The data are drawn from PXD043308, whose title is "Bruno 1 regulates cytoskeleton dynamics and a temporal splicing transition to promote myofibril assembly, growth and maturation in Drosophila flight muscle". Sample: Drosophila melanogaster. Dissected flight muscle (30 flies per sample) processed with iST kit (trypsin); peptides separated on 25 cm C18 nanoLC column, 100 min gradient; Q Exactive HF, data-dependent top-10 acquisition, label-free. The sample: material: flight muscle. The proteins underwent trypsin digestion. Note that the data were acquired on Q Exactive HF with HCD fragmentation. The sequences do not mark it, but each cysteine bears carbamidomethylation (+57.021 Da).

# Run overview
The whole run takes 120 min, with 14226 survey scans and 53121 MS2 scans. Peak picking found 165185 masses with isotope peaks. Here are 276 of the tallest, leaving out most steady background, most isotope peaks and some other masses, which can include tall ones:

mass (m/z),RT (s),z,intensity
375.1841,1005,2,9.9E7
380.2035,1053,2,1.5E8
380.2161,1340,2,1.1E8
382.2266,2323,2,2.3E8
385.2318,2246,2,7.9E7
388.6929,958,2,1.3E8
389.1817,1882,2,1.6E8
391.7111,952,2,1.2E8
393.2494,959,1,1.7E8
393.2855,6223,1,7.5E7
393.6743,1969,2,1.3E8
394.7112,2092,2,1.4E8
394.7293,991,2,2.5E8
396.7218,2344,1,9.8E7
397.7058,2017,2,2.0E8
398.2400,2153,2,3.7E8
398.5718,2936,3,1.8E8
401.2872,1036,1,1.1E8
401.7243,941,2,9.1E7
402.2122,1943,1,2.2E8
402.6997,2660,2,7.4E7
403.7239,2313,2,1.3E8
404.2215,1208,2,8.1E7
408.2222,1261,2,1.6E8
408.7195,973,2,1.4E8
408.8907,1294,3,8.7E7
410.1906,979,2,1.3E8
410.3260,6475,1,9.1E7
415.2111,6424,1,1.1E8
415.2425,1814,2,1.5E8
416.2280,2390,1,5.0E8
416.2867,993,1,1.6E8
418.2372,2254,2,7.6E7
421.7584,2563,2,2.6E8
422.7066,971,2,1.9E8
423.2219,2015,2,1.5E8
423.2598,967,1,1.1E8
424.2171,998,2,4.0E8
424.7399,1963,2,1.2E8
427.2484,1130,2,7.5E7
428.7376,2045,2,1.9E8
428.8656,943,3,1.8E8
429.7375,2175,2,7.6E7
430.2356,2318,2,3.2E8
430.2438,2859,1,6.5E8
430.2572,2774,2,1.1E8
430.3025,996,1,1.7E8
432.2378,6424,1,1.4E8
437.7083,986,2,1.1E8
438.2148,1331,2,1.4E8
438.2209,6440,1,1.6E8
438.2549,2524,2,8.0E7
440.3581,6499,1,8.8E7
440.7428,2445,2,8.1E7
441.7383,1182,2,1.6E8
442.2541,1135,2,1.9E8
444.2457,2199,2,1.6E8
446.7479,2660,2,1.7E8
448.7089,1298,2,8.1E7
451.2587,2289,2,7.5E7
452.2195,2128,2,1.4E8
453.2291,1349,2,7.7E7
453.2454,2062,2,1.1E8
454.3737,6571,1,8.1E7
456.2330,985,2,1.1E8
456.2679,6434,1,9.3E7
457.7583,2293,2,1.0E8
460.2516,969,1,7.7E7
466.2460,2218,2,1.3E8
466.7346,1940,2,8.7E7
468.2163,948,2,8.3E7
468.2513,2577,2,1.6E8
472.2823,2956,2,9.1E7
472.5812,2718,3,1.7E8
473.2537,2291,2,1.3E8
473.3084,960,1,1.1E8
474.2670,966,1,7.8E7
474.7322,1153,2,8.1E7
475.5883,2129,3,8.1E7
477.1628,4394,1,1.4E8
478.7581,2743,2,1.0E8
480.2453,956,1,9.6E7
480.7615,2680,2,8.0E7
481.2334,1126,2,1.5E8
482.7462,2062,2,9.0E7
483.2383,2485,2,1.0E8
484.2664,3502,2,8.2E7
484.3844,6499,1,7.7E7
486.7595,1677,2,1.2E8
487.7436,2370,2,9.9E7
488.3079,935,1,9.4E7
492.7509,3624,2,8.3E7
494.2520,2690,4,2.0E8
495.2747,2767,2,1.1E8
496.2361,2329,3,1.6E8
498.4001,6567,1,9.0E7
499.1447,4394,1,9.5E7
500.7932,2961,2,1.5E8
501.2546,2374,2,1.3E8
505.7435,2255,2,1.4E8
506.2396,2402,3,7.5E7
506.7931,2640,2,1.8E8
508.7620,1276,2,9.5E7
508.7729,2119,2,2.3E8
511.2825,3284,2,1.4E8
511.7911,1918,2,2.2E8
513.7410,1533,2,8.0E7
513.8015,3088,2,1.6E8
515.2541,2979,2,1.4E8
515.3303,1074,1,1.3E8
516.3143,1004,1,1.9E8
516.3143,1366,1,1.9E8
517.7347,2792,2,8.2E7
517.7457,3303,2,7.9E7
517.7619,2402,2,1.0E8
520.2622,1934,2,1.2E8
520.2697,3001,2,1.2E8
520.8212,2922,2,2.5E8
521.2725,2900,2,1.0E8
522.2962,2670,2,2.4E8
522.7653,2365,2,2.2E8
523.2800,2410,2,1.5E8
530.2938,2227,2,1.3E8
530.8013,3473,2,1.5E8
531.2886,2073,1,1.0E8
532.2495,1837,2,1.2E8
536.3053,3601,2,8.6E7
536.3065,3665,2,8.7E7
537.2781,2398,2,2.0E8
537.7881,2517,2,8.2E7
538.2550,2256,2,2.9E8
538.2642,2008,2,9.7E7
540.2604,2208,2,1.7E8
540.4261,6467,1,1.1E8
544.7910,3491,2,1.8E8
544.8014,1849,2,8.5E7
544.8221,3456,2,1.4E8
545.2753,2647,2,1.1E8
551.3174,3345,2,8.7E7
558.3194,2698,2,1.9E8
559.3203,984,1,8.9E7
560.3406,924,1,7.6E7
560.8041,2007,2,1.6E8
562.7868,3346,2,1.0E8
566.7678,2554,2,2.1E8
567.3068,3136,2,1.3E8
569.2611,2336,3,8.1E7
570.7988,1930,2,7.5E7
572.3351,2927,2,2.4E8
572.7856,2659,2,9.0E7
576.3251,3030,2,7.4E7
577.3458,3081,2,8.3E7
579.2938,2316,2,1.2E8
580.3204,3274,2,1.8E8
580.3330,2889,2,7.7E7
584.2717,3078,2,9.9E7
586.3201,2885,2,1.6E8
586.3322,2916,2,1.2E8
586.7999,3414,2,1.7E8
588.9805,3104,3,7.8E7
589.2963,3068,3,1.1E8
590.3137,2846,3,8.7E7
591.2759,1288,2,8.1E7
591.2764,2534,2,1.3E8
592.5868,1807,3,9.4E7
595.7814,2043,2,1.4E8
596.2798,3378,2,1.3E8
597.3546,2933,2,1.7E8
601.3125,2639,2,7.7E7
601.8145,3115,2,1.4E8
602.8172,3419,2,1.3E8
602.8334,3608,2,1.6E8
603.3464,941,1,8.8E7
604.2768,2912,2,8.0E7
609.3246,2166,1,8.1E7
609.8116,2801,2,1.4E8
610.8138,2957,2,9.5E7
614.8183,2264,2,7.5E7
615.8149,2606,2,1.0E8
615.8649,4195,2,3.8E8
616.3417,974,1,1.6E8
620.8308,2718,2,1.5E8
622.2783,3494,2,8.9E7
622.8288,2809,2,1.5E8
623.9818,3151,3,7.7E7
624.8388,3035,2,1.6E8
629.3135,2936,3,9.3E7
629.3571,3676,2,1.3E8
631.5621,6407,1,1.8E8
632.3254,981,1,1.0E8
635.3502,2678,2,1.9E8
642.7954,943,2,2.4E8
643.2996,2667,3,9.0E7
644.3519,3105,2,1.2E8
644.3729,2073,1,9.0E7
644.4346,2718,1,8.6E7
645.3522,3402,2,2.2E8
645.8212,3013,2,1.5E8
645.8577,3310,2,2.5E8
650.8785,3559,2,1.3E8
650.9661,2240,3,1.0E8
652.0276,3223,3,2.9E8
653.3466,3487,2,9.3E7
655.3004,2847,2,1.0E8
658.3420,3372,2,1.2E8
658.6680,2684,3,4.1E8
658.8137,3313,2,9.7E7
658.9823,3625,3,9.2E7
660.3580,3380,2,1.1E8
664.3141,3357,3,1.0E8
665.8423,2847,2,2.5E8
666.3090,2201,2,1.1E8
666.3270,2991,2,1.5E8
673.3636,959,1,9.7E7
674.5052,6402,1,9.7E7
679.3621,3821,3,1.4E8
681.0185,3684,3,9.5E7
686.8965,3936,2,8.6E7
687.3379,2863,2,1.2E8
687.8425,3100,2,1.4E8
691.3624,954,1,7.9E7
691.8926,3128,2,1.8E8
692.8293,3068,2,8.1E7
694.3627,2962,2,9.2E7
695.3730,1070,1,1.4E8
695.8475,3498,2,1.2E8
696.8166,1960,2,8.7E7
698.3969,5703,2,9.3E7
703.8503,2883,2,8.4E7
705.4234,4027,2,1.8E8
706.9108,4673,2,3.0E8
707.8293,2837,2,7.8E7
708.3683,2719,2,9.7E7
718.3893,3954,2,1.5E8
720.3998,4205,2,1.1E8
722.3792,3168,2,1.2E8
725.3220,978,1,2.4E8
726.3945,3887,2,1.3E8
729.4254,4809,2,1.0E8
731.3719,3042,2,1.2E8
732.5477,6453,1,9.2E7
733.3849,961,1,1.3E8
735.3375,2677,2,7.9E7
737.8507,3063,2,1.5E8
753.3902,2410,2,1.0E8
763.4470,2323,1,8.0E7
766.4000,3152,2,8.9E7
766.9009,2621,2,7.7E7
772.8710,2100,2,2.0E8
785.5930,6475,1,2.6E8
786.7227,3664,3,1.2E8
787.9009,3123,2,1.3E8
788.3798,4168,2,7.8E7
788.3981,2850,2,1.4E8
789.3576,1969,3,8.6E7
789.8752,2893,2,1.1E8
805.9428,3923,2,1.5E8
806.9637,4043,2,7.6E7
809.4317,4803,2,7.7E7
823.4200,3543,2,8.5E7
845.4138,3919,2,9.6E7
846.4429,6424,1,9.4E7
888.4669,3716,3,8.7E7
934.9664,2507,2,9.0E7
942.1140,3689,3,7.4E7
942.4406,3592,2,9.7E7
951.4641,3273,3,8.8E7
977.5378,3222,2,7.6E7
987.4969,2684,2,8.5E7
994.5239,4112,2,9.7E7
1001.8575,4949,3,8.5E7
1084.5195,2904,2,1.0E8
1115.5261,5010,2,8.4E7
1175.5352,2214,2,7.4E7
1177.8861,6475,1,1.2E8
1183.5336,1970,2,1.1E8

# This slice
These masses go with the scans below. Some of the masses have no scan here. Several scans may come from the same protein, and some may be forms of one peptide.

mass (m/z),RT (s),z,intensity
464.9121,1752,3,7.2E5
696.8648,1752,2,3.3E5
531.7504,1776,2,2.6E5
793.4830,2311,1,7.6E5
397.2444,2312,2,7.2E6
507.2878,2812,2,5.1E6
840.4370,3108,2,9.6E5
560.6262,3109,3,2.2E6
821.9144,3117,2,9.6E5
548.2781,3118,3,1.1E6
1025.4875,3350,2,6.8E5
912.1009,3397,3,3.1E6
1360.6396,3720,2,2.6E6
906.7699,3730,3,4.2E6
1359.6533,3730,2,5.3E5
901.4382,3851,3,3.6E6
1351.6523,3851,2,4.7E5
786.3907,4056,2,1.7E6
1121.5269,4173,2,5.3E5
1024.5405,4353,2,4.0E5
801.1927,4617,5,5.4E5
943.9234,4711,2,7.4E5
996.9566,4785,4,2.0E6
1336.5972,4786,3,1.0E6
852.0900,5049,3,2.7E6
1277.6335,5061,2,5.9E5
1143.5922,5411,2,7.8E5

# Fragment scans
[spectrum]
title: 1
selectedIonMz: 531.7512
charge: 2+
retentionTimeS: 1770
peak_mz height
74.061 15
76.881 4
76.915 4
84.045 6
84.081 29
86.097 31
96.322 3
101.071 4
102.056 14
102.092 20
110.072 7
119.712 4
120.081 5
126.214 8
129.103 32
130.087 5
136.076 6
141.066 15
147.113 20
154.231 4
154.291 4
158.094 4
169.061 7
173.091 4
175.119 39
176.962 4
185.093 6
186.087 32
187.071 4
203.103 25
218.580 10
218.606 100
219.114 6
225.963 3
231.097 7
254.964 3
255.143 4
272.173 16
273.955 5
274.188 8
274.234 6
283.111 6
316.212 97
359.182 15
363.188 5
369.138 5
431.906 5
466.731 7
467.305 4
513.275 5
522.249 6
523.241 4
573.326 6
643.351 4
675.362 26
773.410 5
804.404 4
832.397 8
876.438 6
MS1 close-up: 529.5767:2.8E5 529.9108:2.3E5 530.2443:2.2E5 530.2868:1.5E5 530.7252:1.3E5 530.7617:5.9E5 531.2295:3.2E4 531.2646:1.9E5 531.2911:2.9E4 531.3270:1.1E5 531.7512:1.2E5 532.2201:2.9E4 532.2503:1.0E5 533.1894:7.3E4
Likeliest peptide: TEDGSPLESK (tentative, 55%)
Source protein: Probable cytochrome P450 4ac1 (Cyp4ac1, Q9VMS9), if the peptide is right
Peaks accounted for:
mz,ion
74.06,a1
84.05,imm E-18
84.08,imm K-17
86.10,imm L/I
102.06,imm E
129.10,y1-18
130.09,y1-17
147.11,y1
203.10,a2
231.10,b2
363.19,y3
523.24,prec-17^2+
573.33,y5
832.40,y8

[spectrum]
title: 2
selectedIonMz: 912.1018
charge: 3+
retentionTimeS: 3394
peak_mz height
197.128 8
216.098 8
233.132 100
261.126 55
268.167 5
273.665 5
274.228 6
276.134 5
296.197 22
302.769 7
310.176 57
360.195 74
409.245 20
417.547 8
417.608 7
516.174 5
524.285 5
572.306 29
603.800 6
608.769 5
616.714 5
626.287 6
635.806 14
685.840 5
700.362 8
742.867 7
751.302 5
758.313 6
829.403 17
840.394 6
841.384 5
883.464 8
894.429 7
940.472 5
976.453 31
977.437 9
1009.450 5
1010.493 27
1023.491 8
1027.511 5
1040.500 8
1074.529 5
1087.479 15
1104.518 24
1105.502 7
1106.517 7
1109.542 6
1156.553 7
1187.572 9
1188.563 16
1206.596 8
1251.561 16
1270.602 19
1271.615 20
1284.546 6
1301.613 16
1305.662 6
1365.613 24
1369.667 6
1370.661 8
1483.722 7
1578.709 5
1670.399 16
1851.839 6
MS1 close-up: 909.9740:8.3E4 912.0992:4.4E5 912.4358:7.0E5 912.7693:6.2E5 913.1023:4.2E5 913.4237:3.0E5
Likeliest peptide: M(ox)LVATTHLGSENVNFQM(ox)EQYVYK (firm, 99%)
Source protein: Small ribosomal subunit protein uS2 (sta, P38979)
Peaks accounted for:
mz,ion
197.13,b2-64
233.13,a2
261.13,b2
276.13,internal FQ
296.20,b3-64
310.18,y2
360.20,b3
409.25,y3
572.31,y4
626.29,y9^2+
635.81,b12^2+
700.36,y5
829.40,y6
883.46,b8
976.45,y7
1009.45,b18-17^2+
1027.51,b10
1040.50,y8-64
1087.48,y8-17
1104.52,y8
1156.55,b11
1187.57,y9-64
1251.56,y9
1270.60,b12
1271.62,b12 isotope
1301.61,y10-64
1365.61,y10
1369.67,b13
1370.66,b13 isotope
1483.72,b14
1578.71,y12
1851.84,y15

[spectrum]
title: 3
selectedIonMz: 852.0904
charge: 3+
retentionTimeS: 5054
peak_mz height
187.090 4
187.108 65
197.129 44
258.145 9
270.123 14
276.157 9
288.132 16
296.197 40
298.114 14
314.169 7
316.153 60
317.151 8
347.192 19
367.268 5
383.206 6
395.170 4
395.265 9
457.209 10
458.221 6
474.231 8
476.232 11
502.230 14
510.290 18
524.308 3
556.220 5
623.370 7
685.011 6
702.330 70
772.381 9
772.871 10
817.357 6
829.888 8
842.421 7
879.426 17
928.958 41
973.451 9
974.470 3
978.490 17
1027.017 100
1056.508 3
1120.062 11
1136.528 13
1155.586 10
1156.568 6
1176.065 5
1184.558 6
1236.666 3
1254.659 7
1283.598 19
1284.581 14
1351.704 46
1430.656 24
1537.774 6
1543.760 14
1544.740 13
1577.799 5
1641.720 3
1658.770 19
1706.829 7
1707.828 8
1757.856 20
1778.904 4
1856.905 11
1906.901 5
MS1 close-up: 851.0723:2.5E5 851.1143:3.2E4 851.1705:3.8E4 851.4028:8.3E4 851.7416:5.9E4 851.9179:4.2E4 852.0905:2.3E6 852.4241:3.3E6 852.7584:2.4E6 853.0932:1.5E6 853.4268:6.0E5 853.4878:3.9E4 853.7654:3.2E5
Likeliest peptide: SVEWPVVVDLFFYRDPEEAEK (firm, 99%)
Source protein: Small ribosomal subunit protein uS2 (sta, P38979)
Peaks accounted for:
mz,ion
187.11,b2
197.13,internal PV
258.15,y2-18
276.16,y2
296.20,internal PVV
314.17,internal VVD
316.15,b3
347.19,y3
383.21,internal WPV
395.27,internal PVVV
458.22,y4-18
474.23,a4
476.23,y4
502.23,b4
510.29,internal PVVVD
702.33,y6
772.38,y12^2+
817.36,y7
829.89,y13^2+
879.43,y14^2+
928.96,y15^2+
973.45,y8
978.49,y16^2+
1027.02,y17^2+
1120.06,y18^2+
1136.53,y9
1176.07,y19-17^2+
1184.56,y19^2+
1283.60,y10
1430.66,y11
1543.76,y12
1641.72,y13-17
1658.77,y13
1757.86,y14
1856.91,y15

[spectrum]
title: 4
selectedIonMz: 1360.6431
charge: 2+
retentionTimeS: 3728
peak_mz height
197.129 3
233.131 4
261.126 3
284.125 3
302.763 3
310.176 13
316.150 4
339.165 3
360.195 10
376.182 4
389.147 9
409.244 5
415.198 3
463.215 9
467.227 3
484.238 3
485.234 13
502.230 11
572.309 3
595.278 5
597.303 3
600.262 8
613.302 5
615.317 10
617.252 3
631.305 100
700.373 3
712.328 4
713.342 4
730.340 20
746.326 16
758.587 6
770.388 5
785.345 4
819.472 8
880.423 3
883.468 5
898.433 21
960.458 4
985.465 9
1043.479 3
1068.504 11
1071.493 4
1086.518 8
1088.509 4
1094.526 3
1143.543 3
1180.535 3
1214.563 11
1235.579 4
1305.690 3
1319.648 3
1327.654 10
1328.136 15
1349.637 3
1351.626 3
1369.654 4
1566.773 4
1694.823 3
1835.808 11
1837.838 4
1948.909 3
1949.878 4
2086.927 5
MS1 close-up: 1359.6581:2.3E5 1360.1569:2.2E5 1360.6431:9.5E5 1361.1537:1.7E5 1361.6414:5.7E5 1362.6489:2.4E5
Likeliest peptide: M(ox)LVATTHLGSEN(deam)VNFQMEQYVYK selected as M+1 (fair, 65%) / M(ox)LVATTHLGSENVN(deam)FQMEQYVYK selected as M+1 (speculative, 15%) / M(ox)LVATTHLGSENVNFQMEQYVYK selected as M+2 (speculative, 10%)
The 1 Da shift has two readings: isotope or deamidation.
Source protein: Small ribosomal subunit protein uS2 (sta, P38979)
Peaks accounted for under the best match:
mz,ion
197.13,b2-64
233.13,a2
261.13,b2
310.18,y2
360.20,b3
389.15,internal QME
409.24,y3
572.31,y4
615.32,b6-18
700.37,y5
770.39,b7
819.47,b8-64
880.42,b16^2+
883.47,b8
960.46,y7
1071.49,y8-17
1088.51,y8
1094.53,y18^2+
1180.54,y20^2+
1235.58,y9
1328.14,prec-64^2+
1349.64,y10
1351.63,prec-17^2+
1949.88,y16
2086.93,y17

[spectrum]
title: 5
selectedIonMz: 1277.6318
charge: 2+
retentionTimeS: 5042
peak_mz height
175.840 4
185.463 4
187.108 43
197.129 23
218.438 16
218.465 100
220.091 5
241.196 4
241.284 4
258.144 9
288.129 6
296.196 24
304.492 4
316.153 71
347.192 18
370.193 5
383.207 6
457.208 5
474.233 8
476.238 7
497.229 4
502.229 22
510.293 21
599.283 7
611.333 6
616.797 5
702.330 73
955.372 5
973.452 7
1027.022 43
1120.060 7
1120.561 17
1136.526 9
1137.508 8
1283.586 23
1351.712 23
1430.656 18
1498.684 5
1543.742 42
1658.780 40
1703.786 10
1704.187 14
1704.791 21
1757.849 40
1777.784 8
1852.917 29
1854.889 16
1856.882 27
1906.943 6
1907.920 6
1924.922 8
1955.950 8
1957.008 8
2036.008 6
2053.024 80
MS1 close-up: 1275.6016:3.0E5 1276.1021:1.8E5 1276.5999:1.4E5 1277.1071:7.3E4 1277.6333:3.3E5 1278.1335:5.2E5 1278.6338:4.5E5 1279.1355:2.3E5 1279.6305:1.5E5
The same neutral mass as scan 3, in a different charge state and at about the same time. The peaks in common include scan 3's y10, y11, y12, y13, y14, y15, y17^2+ and y18^2+.
Likeliest peptide: SVEWPVVVDLFFYRDPEEAEK (firm, 99%)
Source protein: Small ribosomal subunit protein uS2 (sta, P38979)
Peaks accounted for:
mz,ion
187.11,b2
197.13,internal PV
258.14,y2-18
296.20,internal PVV
316.15,b3
347.19,y3
383.21,internal WPV
474.23,a4
476.24,y4
502.23,b4
510.29,internal PVVVD
599.28,b5
702.33,y6
973.45,y8
1027.02,y17^2+
1120.06,y18^2+
1120.56,y18^2+ isotope
1136.53,y9
1283.59,y10
1430.66,y11
1543.74,y12
1658.78,y13
1757.85,y14
1852.92,b15
1856.88,y15
1955.95,y16
2036.01,y17-17
2053.02,y17

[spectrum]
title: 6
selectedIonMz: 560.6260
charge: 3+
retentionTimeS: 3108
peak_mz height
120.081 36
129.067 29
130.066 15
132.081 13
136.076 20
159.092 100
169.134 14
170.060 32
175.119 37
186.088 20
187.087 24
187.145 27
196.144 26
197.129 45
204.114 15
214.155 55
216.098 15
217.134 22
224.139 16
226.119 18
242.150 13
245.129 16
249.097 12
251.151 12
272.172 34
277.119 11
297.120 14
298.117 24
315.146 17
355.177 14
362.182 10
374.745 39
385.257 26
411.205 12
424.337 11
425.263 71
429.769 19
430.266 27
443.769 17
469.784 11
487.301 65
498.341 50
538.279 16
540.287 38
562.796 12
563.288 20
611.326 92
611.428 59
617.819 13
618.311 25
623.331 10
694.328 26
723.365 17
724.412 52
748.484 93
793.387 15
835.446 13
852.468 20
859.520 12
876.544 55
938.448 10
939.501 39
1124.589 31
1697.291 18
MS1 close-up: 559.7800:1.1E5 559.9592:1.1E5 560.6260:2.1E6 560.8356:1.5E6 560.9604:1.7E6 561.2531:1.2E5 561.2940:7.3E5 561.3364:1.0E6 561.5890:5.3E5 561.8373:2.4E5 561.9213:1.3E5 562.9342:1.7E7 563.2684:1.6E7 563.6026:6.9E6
Likeliest peptide: QIWQGQSQIADHLR (firm, 99%)
Source protein: Ergic53, isoform A (ergic53, Q9V3A8)
Peaks accounted for:
mz,ion
159.09,imm W
175.12,y1
214.16,a2
224.14,b2-18
242.15,b2
411.21,b3-17
425.26,y3
538.28,b4-18
540.29,y4
562.80,y10^2+
611.33,y5
617.82,y11-18^2+
618.31,y11-17^2+
724.41,y6
835.45,y7-17
852.47,y7
938.45,b8-18
939.50,y8
1124.59,y10
Probable second peptide in the scan: FPQHLLLPR, charge 2, m/z 560.83; its peaks: b2 245.13, y2 272.17, y3 385.26, y4 498.34, y5 611.43, b5 623.33, y6 748.48, y7 876.54

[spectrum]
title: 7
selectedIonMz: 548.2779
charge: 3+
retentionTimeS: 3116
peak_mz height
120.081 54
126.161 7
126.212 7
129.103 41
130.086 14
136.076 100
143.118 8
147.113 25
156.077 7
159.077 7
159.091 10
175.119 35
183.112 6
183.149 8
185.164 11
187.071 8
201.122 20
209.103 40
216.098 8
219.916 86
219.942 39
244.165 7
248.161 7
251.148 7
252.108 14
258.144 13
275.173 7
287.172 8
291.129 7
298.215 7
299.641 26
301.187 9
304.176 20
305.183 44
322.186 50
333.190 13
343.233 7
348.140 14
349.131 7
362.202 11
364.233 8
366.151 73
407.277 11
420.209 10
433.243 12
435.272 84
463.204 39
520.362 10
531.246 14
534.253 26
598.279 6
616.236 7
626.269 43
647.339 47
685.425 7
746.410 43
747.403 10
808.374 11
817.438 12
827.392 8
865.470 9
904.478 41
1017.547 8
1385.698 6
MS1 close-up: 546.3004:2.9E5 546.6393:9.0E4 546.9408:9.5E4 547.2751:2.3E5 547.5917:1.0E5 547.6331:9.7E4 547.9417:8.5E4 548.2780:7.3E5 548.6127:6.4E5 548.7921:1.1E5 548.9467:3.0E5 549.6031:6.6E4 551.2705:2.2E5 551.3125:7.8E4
Likeliest peptide: HNNPYISAVLNDGTK (firm, 99%)
Source protein: Ergic53, isoform A (ergic53, Q9V3A8)
Peaks accounted for:
mz,ion
129.10,y1-18
130.09,y1-17
136.08,imm Y
147.11,y1
159.08,internal SA
183.11,internal IS-18
201.12,internal IS
248.16,y2
252.11,b2
258.14,internal SAV
287.17,y3-18
305.18,y3
348.14,b3-18
349.13,b3-17
366.15,b3
420.21,y4
463.20,b4
534.25,y5
598.28,a5
626.27,b5
647.34,y6
746.41,y7
808.37,b7-18
817.44,y8
904.48,y9
1017.55,y10

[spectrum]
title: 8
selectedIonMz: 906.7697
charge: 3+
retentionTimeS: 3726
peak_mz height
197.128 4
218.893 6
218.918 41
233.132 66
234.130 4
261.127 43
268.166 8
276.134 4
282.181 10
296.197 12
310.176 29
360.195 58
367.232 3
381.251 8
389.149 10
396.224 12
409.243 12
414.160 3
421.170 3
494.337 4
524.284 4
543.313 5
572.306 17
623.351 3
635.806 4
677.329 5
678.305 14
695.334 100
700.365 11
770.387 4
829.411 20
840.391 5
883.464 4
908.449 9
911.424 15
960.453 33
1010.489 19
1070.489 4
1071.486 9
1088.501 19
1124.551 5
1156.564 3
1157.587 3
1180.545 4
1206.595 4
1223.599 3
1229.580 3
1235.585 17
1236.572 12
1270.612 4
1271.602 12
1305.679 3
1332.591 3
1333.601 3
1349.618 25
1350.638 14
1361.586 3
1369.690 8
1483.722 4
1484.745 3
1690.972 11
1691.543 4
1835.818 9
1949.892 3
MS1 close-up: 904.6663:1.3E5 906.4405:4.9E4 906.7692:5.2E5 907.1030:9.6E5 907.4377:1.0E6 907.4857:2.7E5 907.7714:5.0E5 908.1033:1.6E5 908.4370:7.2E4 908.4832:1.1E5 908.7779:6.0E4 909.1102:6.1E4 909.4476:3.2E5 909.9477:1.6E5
Against scan 2, this peptide measures about 16.00 Da lighter. The peaks in common include scan 2's b12^2+, b13, b14, y2, y3, y4, y5 and y6. Shifted by that mass: scan 2's y7 to 960.45, y8 to 1088.50, y9 to 1235.59, y10 to 1349.62, y15 to 1835.82.
Likeliest peptide: M(ox)LVATTHLGSENVNFQMEQYVYK (firm, 99%)
Source protein: Small ribosomal subunit protein uS2 (sta, P38979)
Peaks accounted for:
mz,ion
197.13,b2-64
233.13,a2
261.13,b2
276.13,internal FQ
296.20,b3-64
310.18,y2
360.20,b3
367.23,b4-64
389.15,internal QME
409.24,y3
421.17,internal EQY
572.31,y4
635.81,b12^2+
700.37,y5
770.39,b7
829.41,y6
883.46,b8
960.45,y7
1070.49,y8-18
1071.49,y8-17
1088.50,y8
1156.56,b11
1229.58,y21^2+
1235.59,y9
1270.61,b12
1305.68,b13-64
1332.59,y10-17
1333.60,y10-17 isotope
1349.62,y10
1369.69,b13
1483.72,b14
1835.82,y15

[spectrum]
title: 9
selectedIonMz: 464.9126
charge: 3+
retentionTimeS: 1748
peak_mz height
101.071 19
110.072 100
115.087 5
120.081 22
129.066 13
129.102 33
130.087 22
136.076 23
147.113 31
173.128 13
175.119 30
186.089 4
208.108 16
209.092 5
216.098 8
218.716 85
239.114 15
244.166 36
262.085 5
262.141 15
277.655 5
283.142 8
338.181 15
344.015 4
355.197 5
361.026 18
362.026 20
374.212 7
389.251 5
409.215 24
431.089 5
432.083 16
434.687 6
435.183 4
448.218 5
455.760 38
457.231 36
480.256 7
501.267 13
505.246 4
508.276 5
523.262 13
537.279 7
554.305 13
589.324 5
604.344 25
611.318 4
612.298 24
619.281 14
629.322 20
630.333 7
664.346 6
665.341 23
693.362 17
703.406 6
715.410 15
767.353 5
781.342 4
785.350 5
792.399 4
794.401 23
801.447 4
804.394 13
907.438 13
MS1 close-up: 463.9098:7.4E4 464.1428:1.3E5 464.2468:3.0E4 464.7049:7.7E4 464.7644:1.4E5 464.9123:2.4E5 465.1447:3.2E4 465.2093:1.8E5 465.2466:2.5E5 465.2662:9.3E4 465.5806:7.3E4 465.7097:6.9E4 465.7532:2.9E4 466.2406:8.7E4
Likeliest peptide: SLHAAGQVQEQPK (firm, 99%)
Source protein: Ergic53, isoform A (ergic53, Q9V3A8)
Peaks accounted for:
mz,ion
101.07,imm Q
110.07,imm H
129.10,y1-18
130.09,y1-17
147.11,y1
173.13,a2
244.17,y2
338.18,b3
355.20,y3-17
409.22,b4
480.26,b5
501.27,y4
537.28,b6
611.32,y5-18
612.30,y5-17
629.32,y5
665.34,b7

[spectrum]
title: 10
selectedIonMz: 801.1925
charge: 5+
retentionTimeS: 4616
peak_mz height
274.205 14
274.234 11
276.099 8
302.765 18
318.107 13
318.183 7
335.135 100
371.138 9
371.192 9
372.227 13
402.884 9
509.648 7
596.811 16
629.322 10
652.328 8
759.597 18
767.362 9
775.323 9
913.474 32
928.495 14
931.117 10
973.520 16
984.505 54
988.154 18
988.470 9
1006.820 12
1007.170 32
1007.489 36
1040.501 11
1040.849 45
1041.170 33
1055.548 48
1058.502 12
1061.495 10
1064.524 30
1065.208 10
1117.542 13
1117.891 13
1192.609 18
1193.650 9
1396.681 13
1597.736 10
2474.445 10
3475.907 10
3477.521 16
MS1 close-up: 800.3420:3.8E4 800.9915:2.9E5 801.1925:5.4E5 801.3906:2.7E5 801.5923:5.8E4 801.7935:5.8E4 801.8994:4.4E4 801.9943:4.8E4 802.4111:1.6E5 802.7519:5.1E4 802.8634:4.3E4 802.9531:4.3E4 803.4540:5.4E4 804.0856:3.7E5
Likeliest peptide: NGYFGISAATGGLADDHDVFHFLTTSLHAAGQVQEQPK selected as M+2 (good, 90%)
Source protein: Ergic53, isoform A (ergic53, Q9V3A8)
Peaks accounted for:
mz,ion
318.11,b3-17
318.18,internal FGI
335.14,b3
372.23,y3
596.81,y11^2+
629.32,y5
913.47,y8
931.12,y25^3+
984.51,y9
1006.82,y28^3+
1040.50,y29^3+
1055.55,y10
1192.61,y11

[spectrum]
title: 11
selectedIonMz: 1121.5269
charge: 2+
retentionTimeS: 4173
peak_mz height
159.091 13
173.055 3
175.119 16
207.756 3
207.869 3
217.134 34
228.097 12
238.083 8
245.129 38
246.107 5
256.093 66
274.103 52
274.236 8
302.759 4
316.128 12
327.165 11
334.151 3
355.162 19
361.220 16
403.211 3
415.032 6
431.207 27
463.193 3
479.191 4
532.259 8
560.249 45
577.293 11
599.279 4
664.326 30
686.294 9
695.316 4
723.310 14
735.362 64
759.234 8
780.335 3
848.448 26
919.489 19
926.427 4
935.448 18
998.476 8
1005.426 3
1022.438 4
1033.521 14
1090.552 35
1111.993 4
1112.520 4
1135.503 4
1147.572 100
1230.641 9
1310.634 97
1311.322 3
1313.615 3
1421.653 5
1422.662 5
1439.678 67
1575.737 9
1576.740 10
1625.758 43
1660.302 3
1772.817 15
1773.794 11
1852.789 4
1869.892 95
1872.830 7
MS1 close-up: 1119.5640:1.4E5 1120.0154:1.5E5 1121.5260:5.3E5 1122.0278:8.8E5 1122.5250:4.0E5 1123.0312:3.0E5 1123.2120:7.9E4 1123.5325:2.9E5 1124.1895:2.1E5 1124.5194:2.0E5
Likeliest peptide: DGTVPFWEYGGNAIASSESVR (firm, 99%)
Source protein: Ergic53, isoform A (ergic53, Q9V3A8)
Peaks accounted for:
mz,ion
159.09,imm W
173.06,b2
175.12,y1
217.13,internal PF-28
245.13,internal PF
246.11,a3
256.09,b3-18
274.10,b3
316.13,internal WE
355.16,b4-18
361.22,y3
431.21,internal PFW
479.19,internal WEY
560.25,internal PFWE
577.29,y5
599.28,b6-18
664.33,y6
723.31,internal PFWEY
735.36,y7
780.34,internal PFWEYG
848.45,y8
919.49,y9
935.45,y17^2+
1033.52,y10
1090.55,y11
1112.52,prec-18^2+
1147.57,y12
1310.63,y13
1421.65,y14-18
1422.66,y14-17
1439.68,y14
1625.76,y15
1772.82,y16
1869.89,y17

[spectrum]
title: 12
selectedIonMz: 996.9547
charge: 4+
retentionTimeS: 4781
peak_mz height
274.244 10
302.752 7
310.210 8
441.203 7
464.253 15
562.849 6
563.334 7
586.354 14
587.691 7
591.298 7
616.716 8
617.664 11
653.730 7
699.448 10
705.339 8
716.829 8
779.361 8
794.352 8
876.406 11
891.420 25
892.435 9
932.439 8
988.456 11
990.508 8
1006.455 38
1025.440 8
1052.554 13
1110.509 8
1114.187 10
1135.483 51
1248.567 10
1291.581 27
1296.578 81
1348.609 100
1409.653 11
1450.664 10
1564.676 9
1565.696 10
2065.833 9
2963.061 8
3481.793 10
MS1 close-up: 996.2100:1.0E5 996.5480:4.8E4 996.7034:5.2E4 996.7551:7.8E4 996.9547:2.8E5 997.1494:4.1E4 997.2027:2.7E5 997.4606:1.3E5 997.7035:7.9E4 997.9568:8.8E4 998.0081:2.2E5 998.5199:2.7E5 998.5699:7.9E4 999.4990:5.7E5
Likeliest peptide: IEEAVDHPVEETTN(deam)WADEVAAETVGGVEDWNEDTVK (tentative, 55%) / IEEAVDHPVEETTNWADEVAAETVGGVEDWNEDTVK selected as M+1 (speculative, 30%)
The 1 Da shift has two readings: isotope or deamidation.
Source protein: Small ribosomal subunit protein uS2 (sta, P38979)
Peaks accounted for under the best match:
mz,ion
591.30,y5
705.34,y6
716.83,b13-18^2+
794.35,b7
876.41,b15^2+
891.42,b8
988.46,y8-18
990.51,b9
1006.46,y8
1025.44,b18-17^2+
1135.48,y9
1248.57,b11
1291.58,y11
1348.61,y12
1450.66,b13
1565.70,b14

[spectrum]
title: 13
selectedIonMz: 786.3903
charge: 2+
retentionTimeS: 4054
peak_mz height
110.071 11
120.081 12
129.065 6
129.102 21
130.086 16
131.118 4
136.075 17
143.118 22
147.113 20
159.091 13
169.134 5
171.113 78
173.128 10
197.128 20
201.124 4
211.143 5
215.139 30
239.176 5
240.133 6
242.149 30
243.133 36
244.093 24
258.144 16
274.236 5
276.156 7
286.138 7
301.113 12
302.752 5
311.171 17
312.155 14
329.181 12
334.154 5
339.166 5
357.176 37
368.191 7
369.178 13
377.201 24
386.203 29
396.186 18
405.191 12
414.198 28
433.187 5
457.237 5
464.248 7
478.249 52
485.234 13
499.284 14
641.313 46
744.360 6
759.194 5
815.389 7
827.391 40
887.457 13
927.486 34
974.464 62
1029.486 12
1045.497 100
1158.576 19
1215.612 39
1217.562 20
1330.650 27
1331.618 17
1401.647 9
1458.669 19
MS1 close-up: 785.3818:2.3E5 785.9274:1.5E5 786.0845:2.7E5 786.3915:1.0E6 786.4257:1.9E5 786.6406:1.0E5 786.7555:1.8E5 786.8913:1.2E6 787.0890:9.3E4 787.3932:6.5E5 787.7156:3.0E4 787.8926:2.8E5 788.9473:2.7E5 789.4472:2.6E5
Likeliest peptide: IGADGLAFWYTTEK (firm, 99%)
Source protein: Ergic53, isoform A (ergic53, Q9V3A8)
Peaks accounted for:
mz,ion
120.08,imm F
129.07,internal GA
129.10,y1-18
130.09,y1-17
136.08,imm Y
143.12,a2
147.11,y1
159.09,imm W
171.11,b2
242.15,b3
244.09,internal GAD
258.14,y2-18
276.16,y2
286.14,internal DGL
301.11,internal GADG
329.18,a4
334.15,internal FW
339.17,b4-18
357.18,b4
377.20,y3
386.20,a5
396.19,b5-18
405.19,internal AFW
414.20,b5
478.25,y4
641.31,y5
827.39,y6
974.46,y7
1045.50,y8
1158.58,y9
1215.61,y10

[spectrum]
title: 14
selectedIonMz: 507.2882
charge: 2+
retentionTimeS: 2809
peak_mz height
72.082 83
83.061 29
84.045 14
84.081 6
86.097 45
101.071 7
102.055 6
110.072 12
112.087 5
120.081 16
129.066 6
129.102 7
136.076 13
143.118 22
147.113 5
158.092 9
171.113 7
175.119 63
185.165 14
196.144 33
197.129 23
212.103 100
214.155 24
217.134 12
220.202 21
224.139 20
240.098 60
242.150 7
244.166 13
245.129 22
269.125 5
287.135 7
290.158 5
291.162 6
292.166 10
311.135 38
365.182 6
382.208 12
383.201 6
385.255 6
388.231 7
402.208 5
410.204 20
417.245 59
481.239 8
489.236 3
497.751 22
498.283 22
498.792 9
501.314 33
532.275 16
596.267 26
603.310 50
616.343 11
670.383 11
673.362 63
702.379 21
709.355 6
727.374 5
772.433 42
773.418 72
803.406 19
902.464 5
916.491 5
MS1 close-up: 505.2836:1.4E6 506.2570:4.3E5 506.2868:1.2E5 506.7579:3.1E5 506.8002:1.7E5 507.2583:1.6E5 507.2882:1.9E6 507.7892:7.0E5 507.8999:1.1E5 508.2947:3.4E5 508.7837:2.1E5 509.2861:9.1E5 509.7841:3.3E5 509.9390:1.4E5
Likeliest peptide: QLVGDINVR (good, 90%)
Source protein: Ergic53, isoform A (ergic53, Q9V3A8)
Peaks accounted for:
mz,ion
72.08,imm V
84.05,imm Q-17
86.10,imm L/I
101.07,a1
112.09,imm R-17
158.09,y1-17
175.12,y1
214.16,a2
224.14,b2-18
242.15,b2
388.23,y3
498.28,prec-18^2+
501.31,y4
616.34,y5
673.36,y6
772.43,y7

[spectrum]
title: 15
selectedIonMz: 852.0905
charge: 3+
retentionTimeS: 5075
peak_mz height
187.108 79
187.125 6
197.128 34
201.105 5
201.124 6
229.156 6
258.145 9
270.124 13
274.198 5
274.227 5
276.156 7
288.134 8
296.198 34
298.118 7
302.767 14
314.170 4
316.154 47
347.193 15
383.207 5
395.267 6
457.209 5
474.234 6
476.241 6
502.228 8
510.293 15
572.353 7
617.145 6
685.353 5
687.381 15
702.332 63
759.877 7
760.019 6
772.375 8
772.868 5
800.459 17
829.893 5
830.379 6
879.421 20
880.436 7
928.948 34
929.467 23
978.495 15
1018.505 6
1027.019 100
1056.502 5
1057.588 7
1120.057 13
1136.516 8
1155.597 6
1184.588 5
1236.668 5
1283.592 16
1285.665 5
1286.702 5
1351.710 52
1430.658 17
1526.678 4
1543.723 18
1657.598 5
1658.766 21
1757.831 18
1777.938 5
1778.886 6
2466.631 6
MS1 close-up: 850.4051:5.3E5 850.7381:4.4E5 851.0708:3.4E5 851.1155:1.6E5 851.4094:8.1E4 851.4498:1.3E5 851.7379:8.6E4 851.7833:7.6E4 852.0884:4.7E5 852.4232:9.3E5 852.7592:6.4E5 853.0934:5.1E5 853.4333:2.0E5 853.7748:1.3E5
The same precursor as scan 3 and at about the same time. Recurring here: that scan's y13, y13^2+, y14, y14^2+, y15^2+, y16^2+, y17^2+ and y18^2+.
Likeliest peptide: SVEWPVVVDLFFYRDPEEAEK (firm, 99%)
Source protein: Small ribosomal subunit protein uS2 (sta, P38979)
Peaks accounted for:
mz,ion
187.11,b2
197.13,internal PV
258.15,y2-18
276.16,y2
296.20,internal PVV
314.17,internal VVD
316.15,b3
347.19,y3
383.21,internal WPV
395.27,internal PVVV
474.23,a4
476.24,y4
502.23,b4
510.29,internal PVVVD
702.33,y6
772.38,y12^2+
829.89,y13^2+
879.42,y14^2+
928.95,y15^2+
978.50,y16^2+
1018.51,y17-17^2+
1027.02,y17^2+
1120.06,y18^2+
1136.52,y9
1184.59,y19^2+
1283.59,y10
1430.66,y11
1543.72,y12
1658.77,y13
1757.83,y14

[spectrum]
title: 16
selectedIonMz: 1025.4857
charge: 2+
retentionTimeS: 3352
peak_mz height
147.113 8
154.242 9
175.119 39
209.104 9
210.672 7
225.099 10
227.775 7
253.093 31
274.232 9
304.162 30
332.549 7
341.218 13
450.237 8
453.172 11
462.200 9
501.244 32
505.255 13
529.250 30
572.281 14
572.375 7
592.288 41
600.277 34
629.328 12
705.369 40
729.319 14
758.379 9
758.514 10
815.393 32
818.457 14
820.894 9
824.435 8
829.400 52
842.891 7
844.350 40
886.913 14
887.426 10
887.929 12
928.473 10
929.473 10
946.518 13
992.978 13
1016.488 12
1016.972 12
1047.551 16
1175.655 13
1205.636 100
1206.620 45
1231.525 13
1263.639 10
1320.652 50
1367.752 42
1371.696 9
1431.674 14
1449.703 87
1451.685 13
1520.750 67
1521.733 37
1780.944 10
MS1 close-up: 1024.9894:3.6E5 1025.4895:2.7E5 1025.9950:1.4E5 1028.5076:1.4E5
Likeliest peptide: LYDHAEDGTTQLLSGCLR selected as M+1 (good, 90%)
Source protein: Ergic53, isoform A (ergic53, Q9V3A8)
Peaks accounted for:
mz,ion
175.12,y1
209.10,internal HA
225.10,internal DH-28
253.09,internal DH
453.17,internal DHAE
501.24,a4
505.26,y4
529.25,b4
572.28,a5
592.29,y5
600.28,b5
705.37,y6
729.32,b6
818.46,y7
820.89,y15-17^2+
829.40,y15^2+
844.35,b7
886.91,y16^2+
929.47,y8-17
946.52,y8
1016.49,prec-17^2+
1047.55,y9
1205.64,y11
1231.53,b11
1320.65,y12
1431.67,y13-18
1449.70,y13
1520.75,y14

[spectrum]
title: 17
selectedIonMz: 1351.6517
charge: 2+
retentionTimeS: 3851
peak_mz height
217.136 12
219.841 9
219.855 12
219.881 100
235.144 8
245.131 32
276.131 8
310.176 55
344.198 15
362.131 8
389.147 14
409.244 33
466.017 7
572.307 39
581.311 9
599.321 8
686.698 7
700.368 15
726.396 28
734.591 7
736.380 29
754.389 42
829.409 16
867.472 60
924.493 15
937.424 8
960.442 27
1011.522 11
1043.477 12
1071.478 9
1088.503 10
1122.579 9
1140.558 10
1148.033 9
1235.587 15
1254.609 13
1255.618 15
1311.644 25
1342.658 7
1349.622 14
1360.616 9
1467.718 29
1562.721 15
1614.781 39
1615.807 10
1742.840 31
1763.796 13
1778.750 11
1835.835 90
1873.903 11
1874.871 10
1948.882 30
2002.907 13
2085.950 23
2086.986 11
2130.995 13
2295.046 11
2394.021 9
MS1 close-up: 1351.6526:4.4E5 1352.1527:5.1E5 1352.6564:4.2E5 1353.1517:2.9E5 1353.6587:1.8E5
Relative to scan 8, this peptide measures about 16.00 Da lighter. The peaks in common include scan 8's y4, y5, y6, y7, y8, y9, y10 and y15. Shifted by that mass: that scan's b2 to 245.13, b3 to 344.20, b7 to 754.39, b8 to 867.47, b11 to 1140.56.
Likeliest peptide: MLVATTHLGSENVNFQMEQYVYK (firm, 99%)
Source protein: Small ribosomal subunit protein uS2 (sta, P38979)
Peaks accounted for:
mz,ion
217.14,a2
245.13,b2
276.13,internal FQ
310.18,y2
344.20,b3
389.15,internal QME
409.24,y3
572.31,y4
599.32,b6-18
700.37,y5
726.40,a7
736.38,b7-18
754.39,b7
829.41,y6
867.47,b8
924.49,b9
960.44,y7
1011.52,b10
1043.48,y17^2+
1071.48,y8-17
1088.50,y8
1122.58,b11-18
1140.56,b11
1235.59,y9
1254.61,b12
1255.62,b12 isotope
1342.66,prec-18^2+
1349.62,y10
1467.72,b14
1562.72,y12
1614.78,b15
1742.84,b16
1835.84,y15
1873.90,b17
1948.88,y16
2002.91,b18
2085.95,y17
2131.00,b19

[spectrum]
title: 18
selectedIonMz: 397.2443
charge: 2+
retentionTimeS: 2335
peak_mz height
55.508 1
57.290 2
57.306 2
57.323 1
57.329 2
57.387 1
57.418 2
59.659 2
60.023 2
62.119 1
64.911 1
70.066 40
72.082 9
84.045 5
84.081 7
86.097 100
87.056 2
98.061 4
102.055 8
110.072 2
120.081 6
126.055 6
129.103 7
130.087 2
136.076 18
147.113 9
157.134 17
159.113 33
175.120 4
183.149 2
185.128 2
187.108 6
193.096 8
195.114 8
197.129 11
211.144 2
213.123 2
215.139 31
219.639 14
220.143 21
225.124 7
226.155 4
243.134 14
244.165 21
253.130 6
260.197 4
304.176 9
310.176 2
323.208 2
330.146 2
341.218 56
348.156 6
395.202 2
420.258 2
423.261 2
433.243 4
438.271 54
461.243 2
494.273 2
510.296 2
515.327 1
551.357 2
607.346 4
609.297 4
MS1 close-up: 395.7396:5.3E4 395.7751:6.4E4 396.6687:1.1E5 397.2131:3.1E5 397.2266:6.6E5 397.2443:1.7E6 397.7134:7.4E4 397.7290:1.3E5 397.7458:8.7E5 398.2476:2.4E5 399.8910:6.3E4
Likeliest peptide: ELLPPPK (firm, 99%)
Source protein: Small ribosomal subunit protein uS2 (sta, P38979)
Peaks accounted for:
mz,ion
70.07,imm P
84.05,imm E-18
84.08,imm K-17
86.10,imm L/I
102.06,a1
129.10,y1-18
130.09,y1-17
147.11,y1
183.15,internal LP-28
195.11,internal PP
211.14,internal LP
215.14,a2
219.64,y4^2+
225.12,b2-18
226.16,y2-18
243.13,b2
244.17,y2
323.21,y3-18
341.22,y3
420.26,y4-18
438.27,y4
551.36,y5

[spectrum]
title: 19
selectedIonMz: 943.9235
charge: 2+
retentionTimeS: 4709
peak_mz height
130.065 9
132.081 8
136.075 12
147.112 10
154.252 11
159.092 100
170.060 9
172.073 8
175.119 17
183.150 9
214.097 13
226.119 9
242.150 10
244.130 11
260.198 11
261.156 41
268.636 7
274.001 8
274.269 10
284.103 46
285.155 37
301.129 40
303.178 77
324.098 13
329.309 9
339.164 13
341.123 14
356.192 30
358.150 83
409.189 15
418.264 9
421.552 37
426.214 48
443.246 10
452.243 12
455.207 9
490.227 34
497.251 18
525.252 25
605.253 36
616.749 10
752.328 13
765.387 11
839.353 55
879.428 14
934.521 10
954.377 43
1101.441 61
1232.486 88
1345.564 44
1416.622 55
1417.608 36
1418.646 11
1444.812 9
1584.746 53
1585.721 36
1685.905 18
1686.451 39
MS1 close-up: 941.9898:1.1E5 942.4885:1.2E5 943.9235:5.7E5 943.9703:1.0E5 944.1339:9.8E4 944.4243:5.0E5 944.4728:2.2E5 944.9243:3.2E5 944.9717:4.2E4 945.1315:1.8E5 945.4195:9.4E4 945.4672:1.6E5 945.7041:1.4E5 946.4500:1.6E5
Likeliest peptide: WNGLAIMFDSFDNDNK (firm, 99%)
Source protein: Ergic53, isoform A (ergic53, Q9V3A8)
Peaks accounted for:
mz,ion
147.11,y1
159.09,imm W
172.07,internal NG
242.15,internal GLA
244.13,y2-17
261.16,y2
284.10,b2-17
285.16,internal NGL
301.13,b2
341.12,b3-17
356.19,internal NGLA
358.15,b3
490.23,y4
525.25,b5-17
605.25,y5
616.75,y10^2+
752.33,y6
839.35,y7
954.38,y8
1101.44,y9
1232.49,y10
1345.56,y11
1416.62,y12

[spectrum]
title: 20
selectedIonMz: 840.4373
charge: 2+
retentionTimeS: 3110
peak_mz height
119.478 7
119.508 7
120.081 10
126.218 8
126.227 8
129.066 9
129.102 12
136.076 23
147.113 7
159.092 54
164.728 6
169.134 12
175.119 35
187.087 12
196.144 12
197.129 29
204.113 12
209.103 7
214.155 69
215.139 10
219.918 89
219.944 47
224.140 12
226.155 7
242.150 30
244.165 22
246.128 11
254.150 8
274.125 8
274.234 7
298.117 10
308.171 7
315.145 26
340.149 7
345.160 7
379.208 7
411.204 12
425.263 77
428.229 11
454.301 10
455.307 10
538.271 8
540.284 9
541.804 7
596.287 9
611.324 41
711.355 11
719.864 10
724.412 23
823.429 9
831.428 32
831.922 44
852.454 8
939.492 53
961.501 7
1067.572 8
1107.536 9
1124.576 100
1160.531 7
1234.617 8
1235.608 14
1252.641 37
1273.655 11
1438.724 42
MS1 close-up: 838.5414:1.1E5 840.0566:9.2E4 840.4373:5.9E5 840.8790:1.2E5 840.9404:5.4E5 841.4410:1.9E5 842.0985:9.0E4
Same neutral mass as scan 6, at another charge and at about the same time. The peaks in common include scan 6's y1, y3, y4, y5, y6, y7, y8 and y10.
Likeliest peptide: QIWQGQSQIADHLR (firm, 99%)
Source protein: Ergic53, isoform A (ergic53, Q9V3A8)
Peaks accounted for:
mz,ion
159.09,imm W
175.12,y1
214.16,a2
224.14,b2-18
242.15,b2
315.15,internal WQ
411.20,b3-17
425.26,y3
428.23,b3
538.27,b4-18
540.28,y4
596.29,b5-17
611.32,y5
711.36,y12-17^2+
719.86,y12^2+
724.41,y6
831.43,prec-18^2+
831.92,prec-17^2+
852.45,y7
939.49,y8
1067.57,y9
1107.54,y10-17
1124.58,y10
1234.62,y11-18
1235.61,y11-17
1252.64,y11
1438.72,y12

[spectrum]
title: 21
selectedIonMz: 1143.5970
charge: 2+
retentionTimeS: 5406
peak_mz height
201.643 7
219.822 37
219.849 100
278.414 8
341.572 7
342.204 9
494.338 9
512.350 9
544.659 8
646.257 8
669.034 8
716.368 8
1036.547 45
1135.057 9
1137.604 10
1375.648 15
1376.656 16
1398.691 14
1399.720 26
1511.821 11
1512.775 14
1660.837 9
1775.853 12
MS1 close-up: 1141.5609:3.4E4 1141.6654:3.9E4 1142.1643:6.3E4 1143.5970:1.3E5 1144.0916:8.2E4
Likeliest peptide: FGNNLDILN(deam)FTPASVFNFVR (speculative, 35%) / FGNNLDILNFTPASVFNFVR selected as M+1 (speculative, 20%)
The 1 Da shift has two readings: isotope or deamidation.
Source protein: Probable cytochrome P450 4ac1 (Cyp4ac1, Q9VMS9), if the peptide is right
Peaks accounted for under the best match:
mz,ion
342.20,internal LDI
1036.55,y9
1135.06,prec-17^2+
1137.60,y10
1399.72,y12
1512.78,y13

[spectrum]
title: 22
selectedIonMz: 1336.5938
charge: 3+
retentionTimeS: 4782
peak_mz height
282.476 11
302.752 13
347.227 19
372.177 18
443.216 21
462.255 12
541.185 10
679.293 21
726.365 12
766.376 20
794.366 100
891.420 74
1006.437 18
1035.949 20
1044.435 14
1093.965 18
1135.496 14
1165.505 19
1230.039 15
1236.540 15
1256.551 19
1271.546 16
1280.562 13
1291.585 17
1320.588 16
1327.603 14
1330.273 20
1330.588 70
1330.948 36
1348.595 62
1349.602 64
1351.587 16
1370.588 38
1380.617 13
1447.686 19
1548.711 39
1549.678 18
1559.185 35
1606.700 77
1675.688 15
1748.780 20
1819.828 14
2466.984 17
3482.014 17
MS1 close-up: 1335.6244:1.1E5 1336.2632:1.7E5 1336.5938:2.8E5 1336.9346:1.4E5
Likeliest peptide: IEEAVDHPVEETTNWADEVAAETVGGVEDWNEDTVK with an aluminium ion in place of three protons (+23.958 Da) (unlocalised) (good, 90%)
Source protein: Small ribosomal subunit protein uS2 (sta, P38979)
Peaks accounted for:
mz,ion
347.23,y3
372.18,b3
443.22,b4
462.26,y4
766.38,a7
794.37,b7
891.42,b8
1006.44,y8
1093.97,y20^2+
1135.50,y9
1291.59,y11
1330.59,b24^2+
1348.60,y12
1349.60,b12
1380.62,y25^2+
1447.69,y13
1548.71,y14
1559.19,b29^2+
1748.78,y16
1819.83,y17

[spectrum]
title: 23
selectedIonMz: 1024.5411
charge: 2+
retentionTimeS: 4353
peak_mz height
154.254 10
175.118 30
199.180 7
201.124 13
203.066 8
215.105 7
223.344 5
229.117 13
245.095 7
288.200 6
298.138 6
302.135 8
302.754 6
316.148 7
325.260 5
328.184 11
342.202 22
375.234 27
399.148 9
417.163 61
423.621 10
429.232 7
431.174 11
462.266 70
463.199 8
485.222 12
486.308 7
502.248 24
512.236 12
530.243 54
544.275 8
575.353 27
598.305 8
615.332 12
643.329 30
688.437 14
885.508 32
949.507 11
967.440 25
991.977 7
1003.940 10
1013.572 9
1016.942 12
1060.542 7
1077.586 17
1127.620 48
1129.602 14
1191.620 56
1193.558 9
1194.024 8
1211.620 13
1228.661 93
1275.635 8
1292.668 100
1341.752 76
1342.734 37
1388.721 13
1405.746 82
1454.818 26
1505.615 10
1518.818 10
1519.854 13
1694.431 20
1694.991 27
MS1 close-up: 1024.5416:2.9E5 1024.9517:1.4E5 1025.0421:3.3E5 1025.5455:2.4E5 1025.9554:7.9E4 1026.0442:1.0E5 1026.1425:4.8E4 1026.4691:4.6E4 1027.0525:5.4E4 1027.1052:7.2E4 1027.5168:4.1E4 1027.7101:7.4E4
Likeliest peptide: SDVDLLLTNQNM(ox)LLSSIR (firm, 99%)
Source protein: Ergic53, isoform A (ergic53, Q9V3A8)
Peaks accounted for:
mz,ion
175.12,y1
201.12,internal LS
203.07,b2
229.12,internal DL
288.20,y2
302.14,b3
328.18,internal VDL
342.20,internal DLL
375.23,y3
399.15,b4-18
417.16,b4
462.27,y4
502.25,a5
512.24,b5-18
530.24,b5
575.35,y5
615.33,a6
643.33,b6
688.44,y6
885.51,y8-64
949.51,y8
1013.57,y9-64
1060.54,y9-17
1077.59,y9
1127.62,y10-64
1191.62,y10
1228.66,y11-64
1275.64,y11-17
1292.67,y11
1341.75,y12-64
1388.72,y12-17
1405.75,y12
1518.82,y13

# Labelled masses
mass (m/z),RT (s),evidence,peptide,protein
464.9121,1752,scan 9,SLHAAGQVQEQPK,ergic53
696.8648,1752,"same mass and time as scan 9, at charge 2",SLHAAGQVQEQPK,ergic53
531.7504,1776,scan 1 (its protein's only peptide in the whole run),TEDGSPLESK (uncertain),"Cyp4ac1, if the peptide is right (rests on one peptide)"
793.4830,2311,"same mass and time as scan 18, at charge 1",ELLPPPK,sta
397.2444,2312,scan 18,ELLPPPK,sta
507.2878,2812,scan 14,QLVGDINVR,ergic53
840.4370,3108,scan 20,QIWQGQSQIADHLR,ergic53
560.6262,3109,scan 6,QIWQGQSQIADHLR,ergic53
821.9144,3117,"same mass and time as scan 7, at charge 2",HNNPYISAVLNDGTK,ergic53
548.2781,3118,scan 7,HNNPYISAVLNDGTK,ergic53
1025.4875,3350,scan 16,LYDHAEDGTTQLLSGCLR selected as M+1,ergic53
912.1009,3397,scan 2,M(ox)LVATTHLGSENVNFQM(ox)EQYVYK,sta
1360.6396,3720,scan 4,M(ox)LVATTHLGSEN(deam)VNFQMEQYVYK selected as M+1 (uncertain),sta
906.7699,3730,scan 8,M(ox)LVATTHLGSENVNFQMEQYVYK,sta
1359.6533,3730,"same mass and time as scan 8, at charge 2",M(ox)LVATTHLGSENVNFQMEQYVYK,sta
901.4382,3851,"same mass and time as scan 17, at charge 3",MLVATTHLGSENVNFQMEQYVYK,sta
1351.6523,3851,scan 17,MLVATTHLGSENVNFQMEQYVYK,sta
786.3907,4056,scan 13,IGADGLAFWYTTEK,ergic53
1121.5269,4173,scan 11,DGTVPFWEYGGNAIASSESVR,ergic53
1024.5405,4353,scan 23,SDVDLLLTNQNM(ox)LLSSIR,ergic53
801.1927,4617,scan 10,NGYFGISAATGGLADDHDVFHFLTTSLHAAGQVQEQPK selected as M+2,ergic53
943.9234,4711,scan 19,WNGLAIMFDSFDNDNK,ergic53
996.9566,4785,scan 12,IEEAVDHPVEETTN(deam)WADEVAAETVGGVEDWNEDTVK (uncertain),sta
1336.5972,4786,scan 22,"IEEAVDHPVEETTNWADEVAAETVGGVEDWNEDTVK, carrying an aluminium ion in place of three protons (+23.958 Da) at an undetermined site",sta
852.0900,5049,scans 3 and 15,SVEWPVVVDLFFYRDPEEAEK,sta
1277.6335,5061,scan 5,SVEWPVVVDLFFYRDPEEAEK,sta
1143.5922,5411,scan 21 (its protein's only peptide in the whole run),FGNNLDILN(deam)FTPASVFNFVR (only a guess),"Cyp4ac1, if the peptide is right (rests on one peptide)"

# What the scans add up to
- Scans 2, 3, 4, 5, 8, 12, 15, 17, 18 and 22: 4 peptides of Small ribosomal subunit protein uS2 (sta, P38979). These scans cover residues 18-40, 192-212 and 219-261 of its 270 residues.
- Scans 6, 7, 9, 10, 11, 13, 14, 16, 19, 20 and 23: 10 peptides of Ergic53, isoform A (ergic53, Q9V3A8). These scans cover residues 50-70, 107-120, 134-182, 231-268, 321-334, 383-400 and 404-412 of its 512 residues.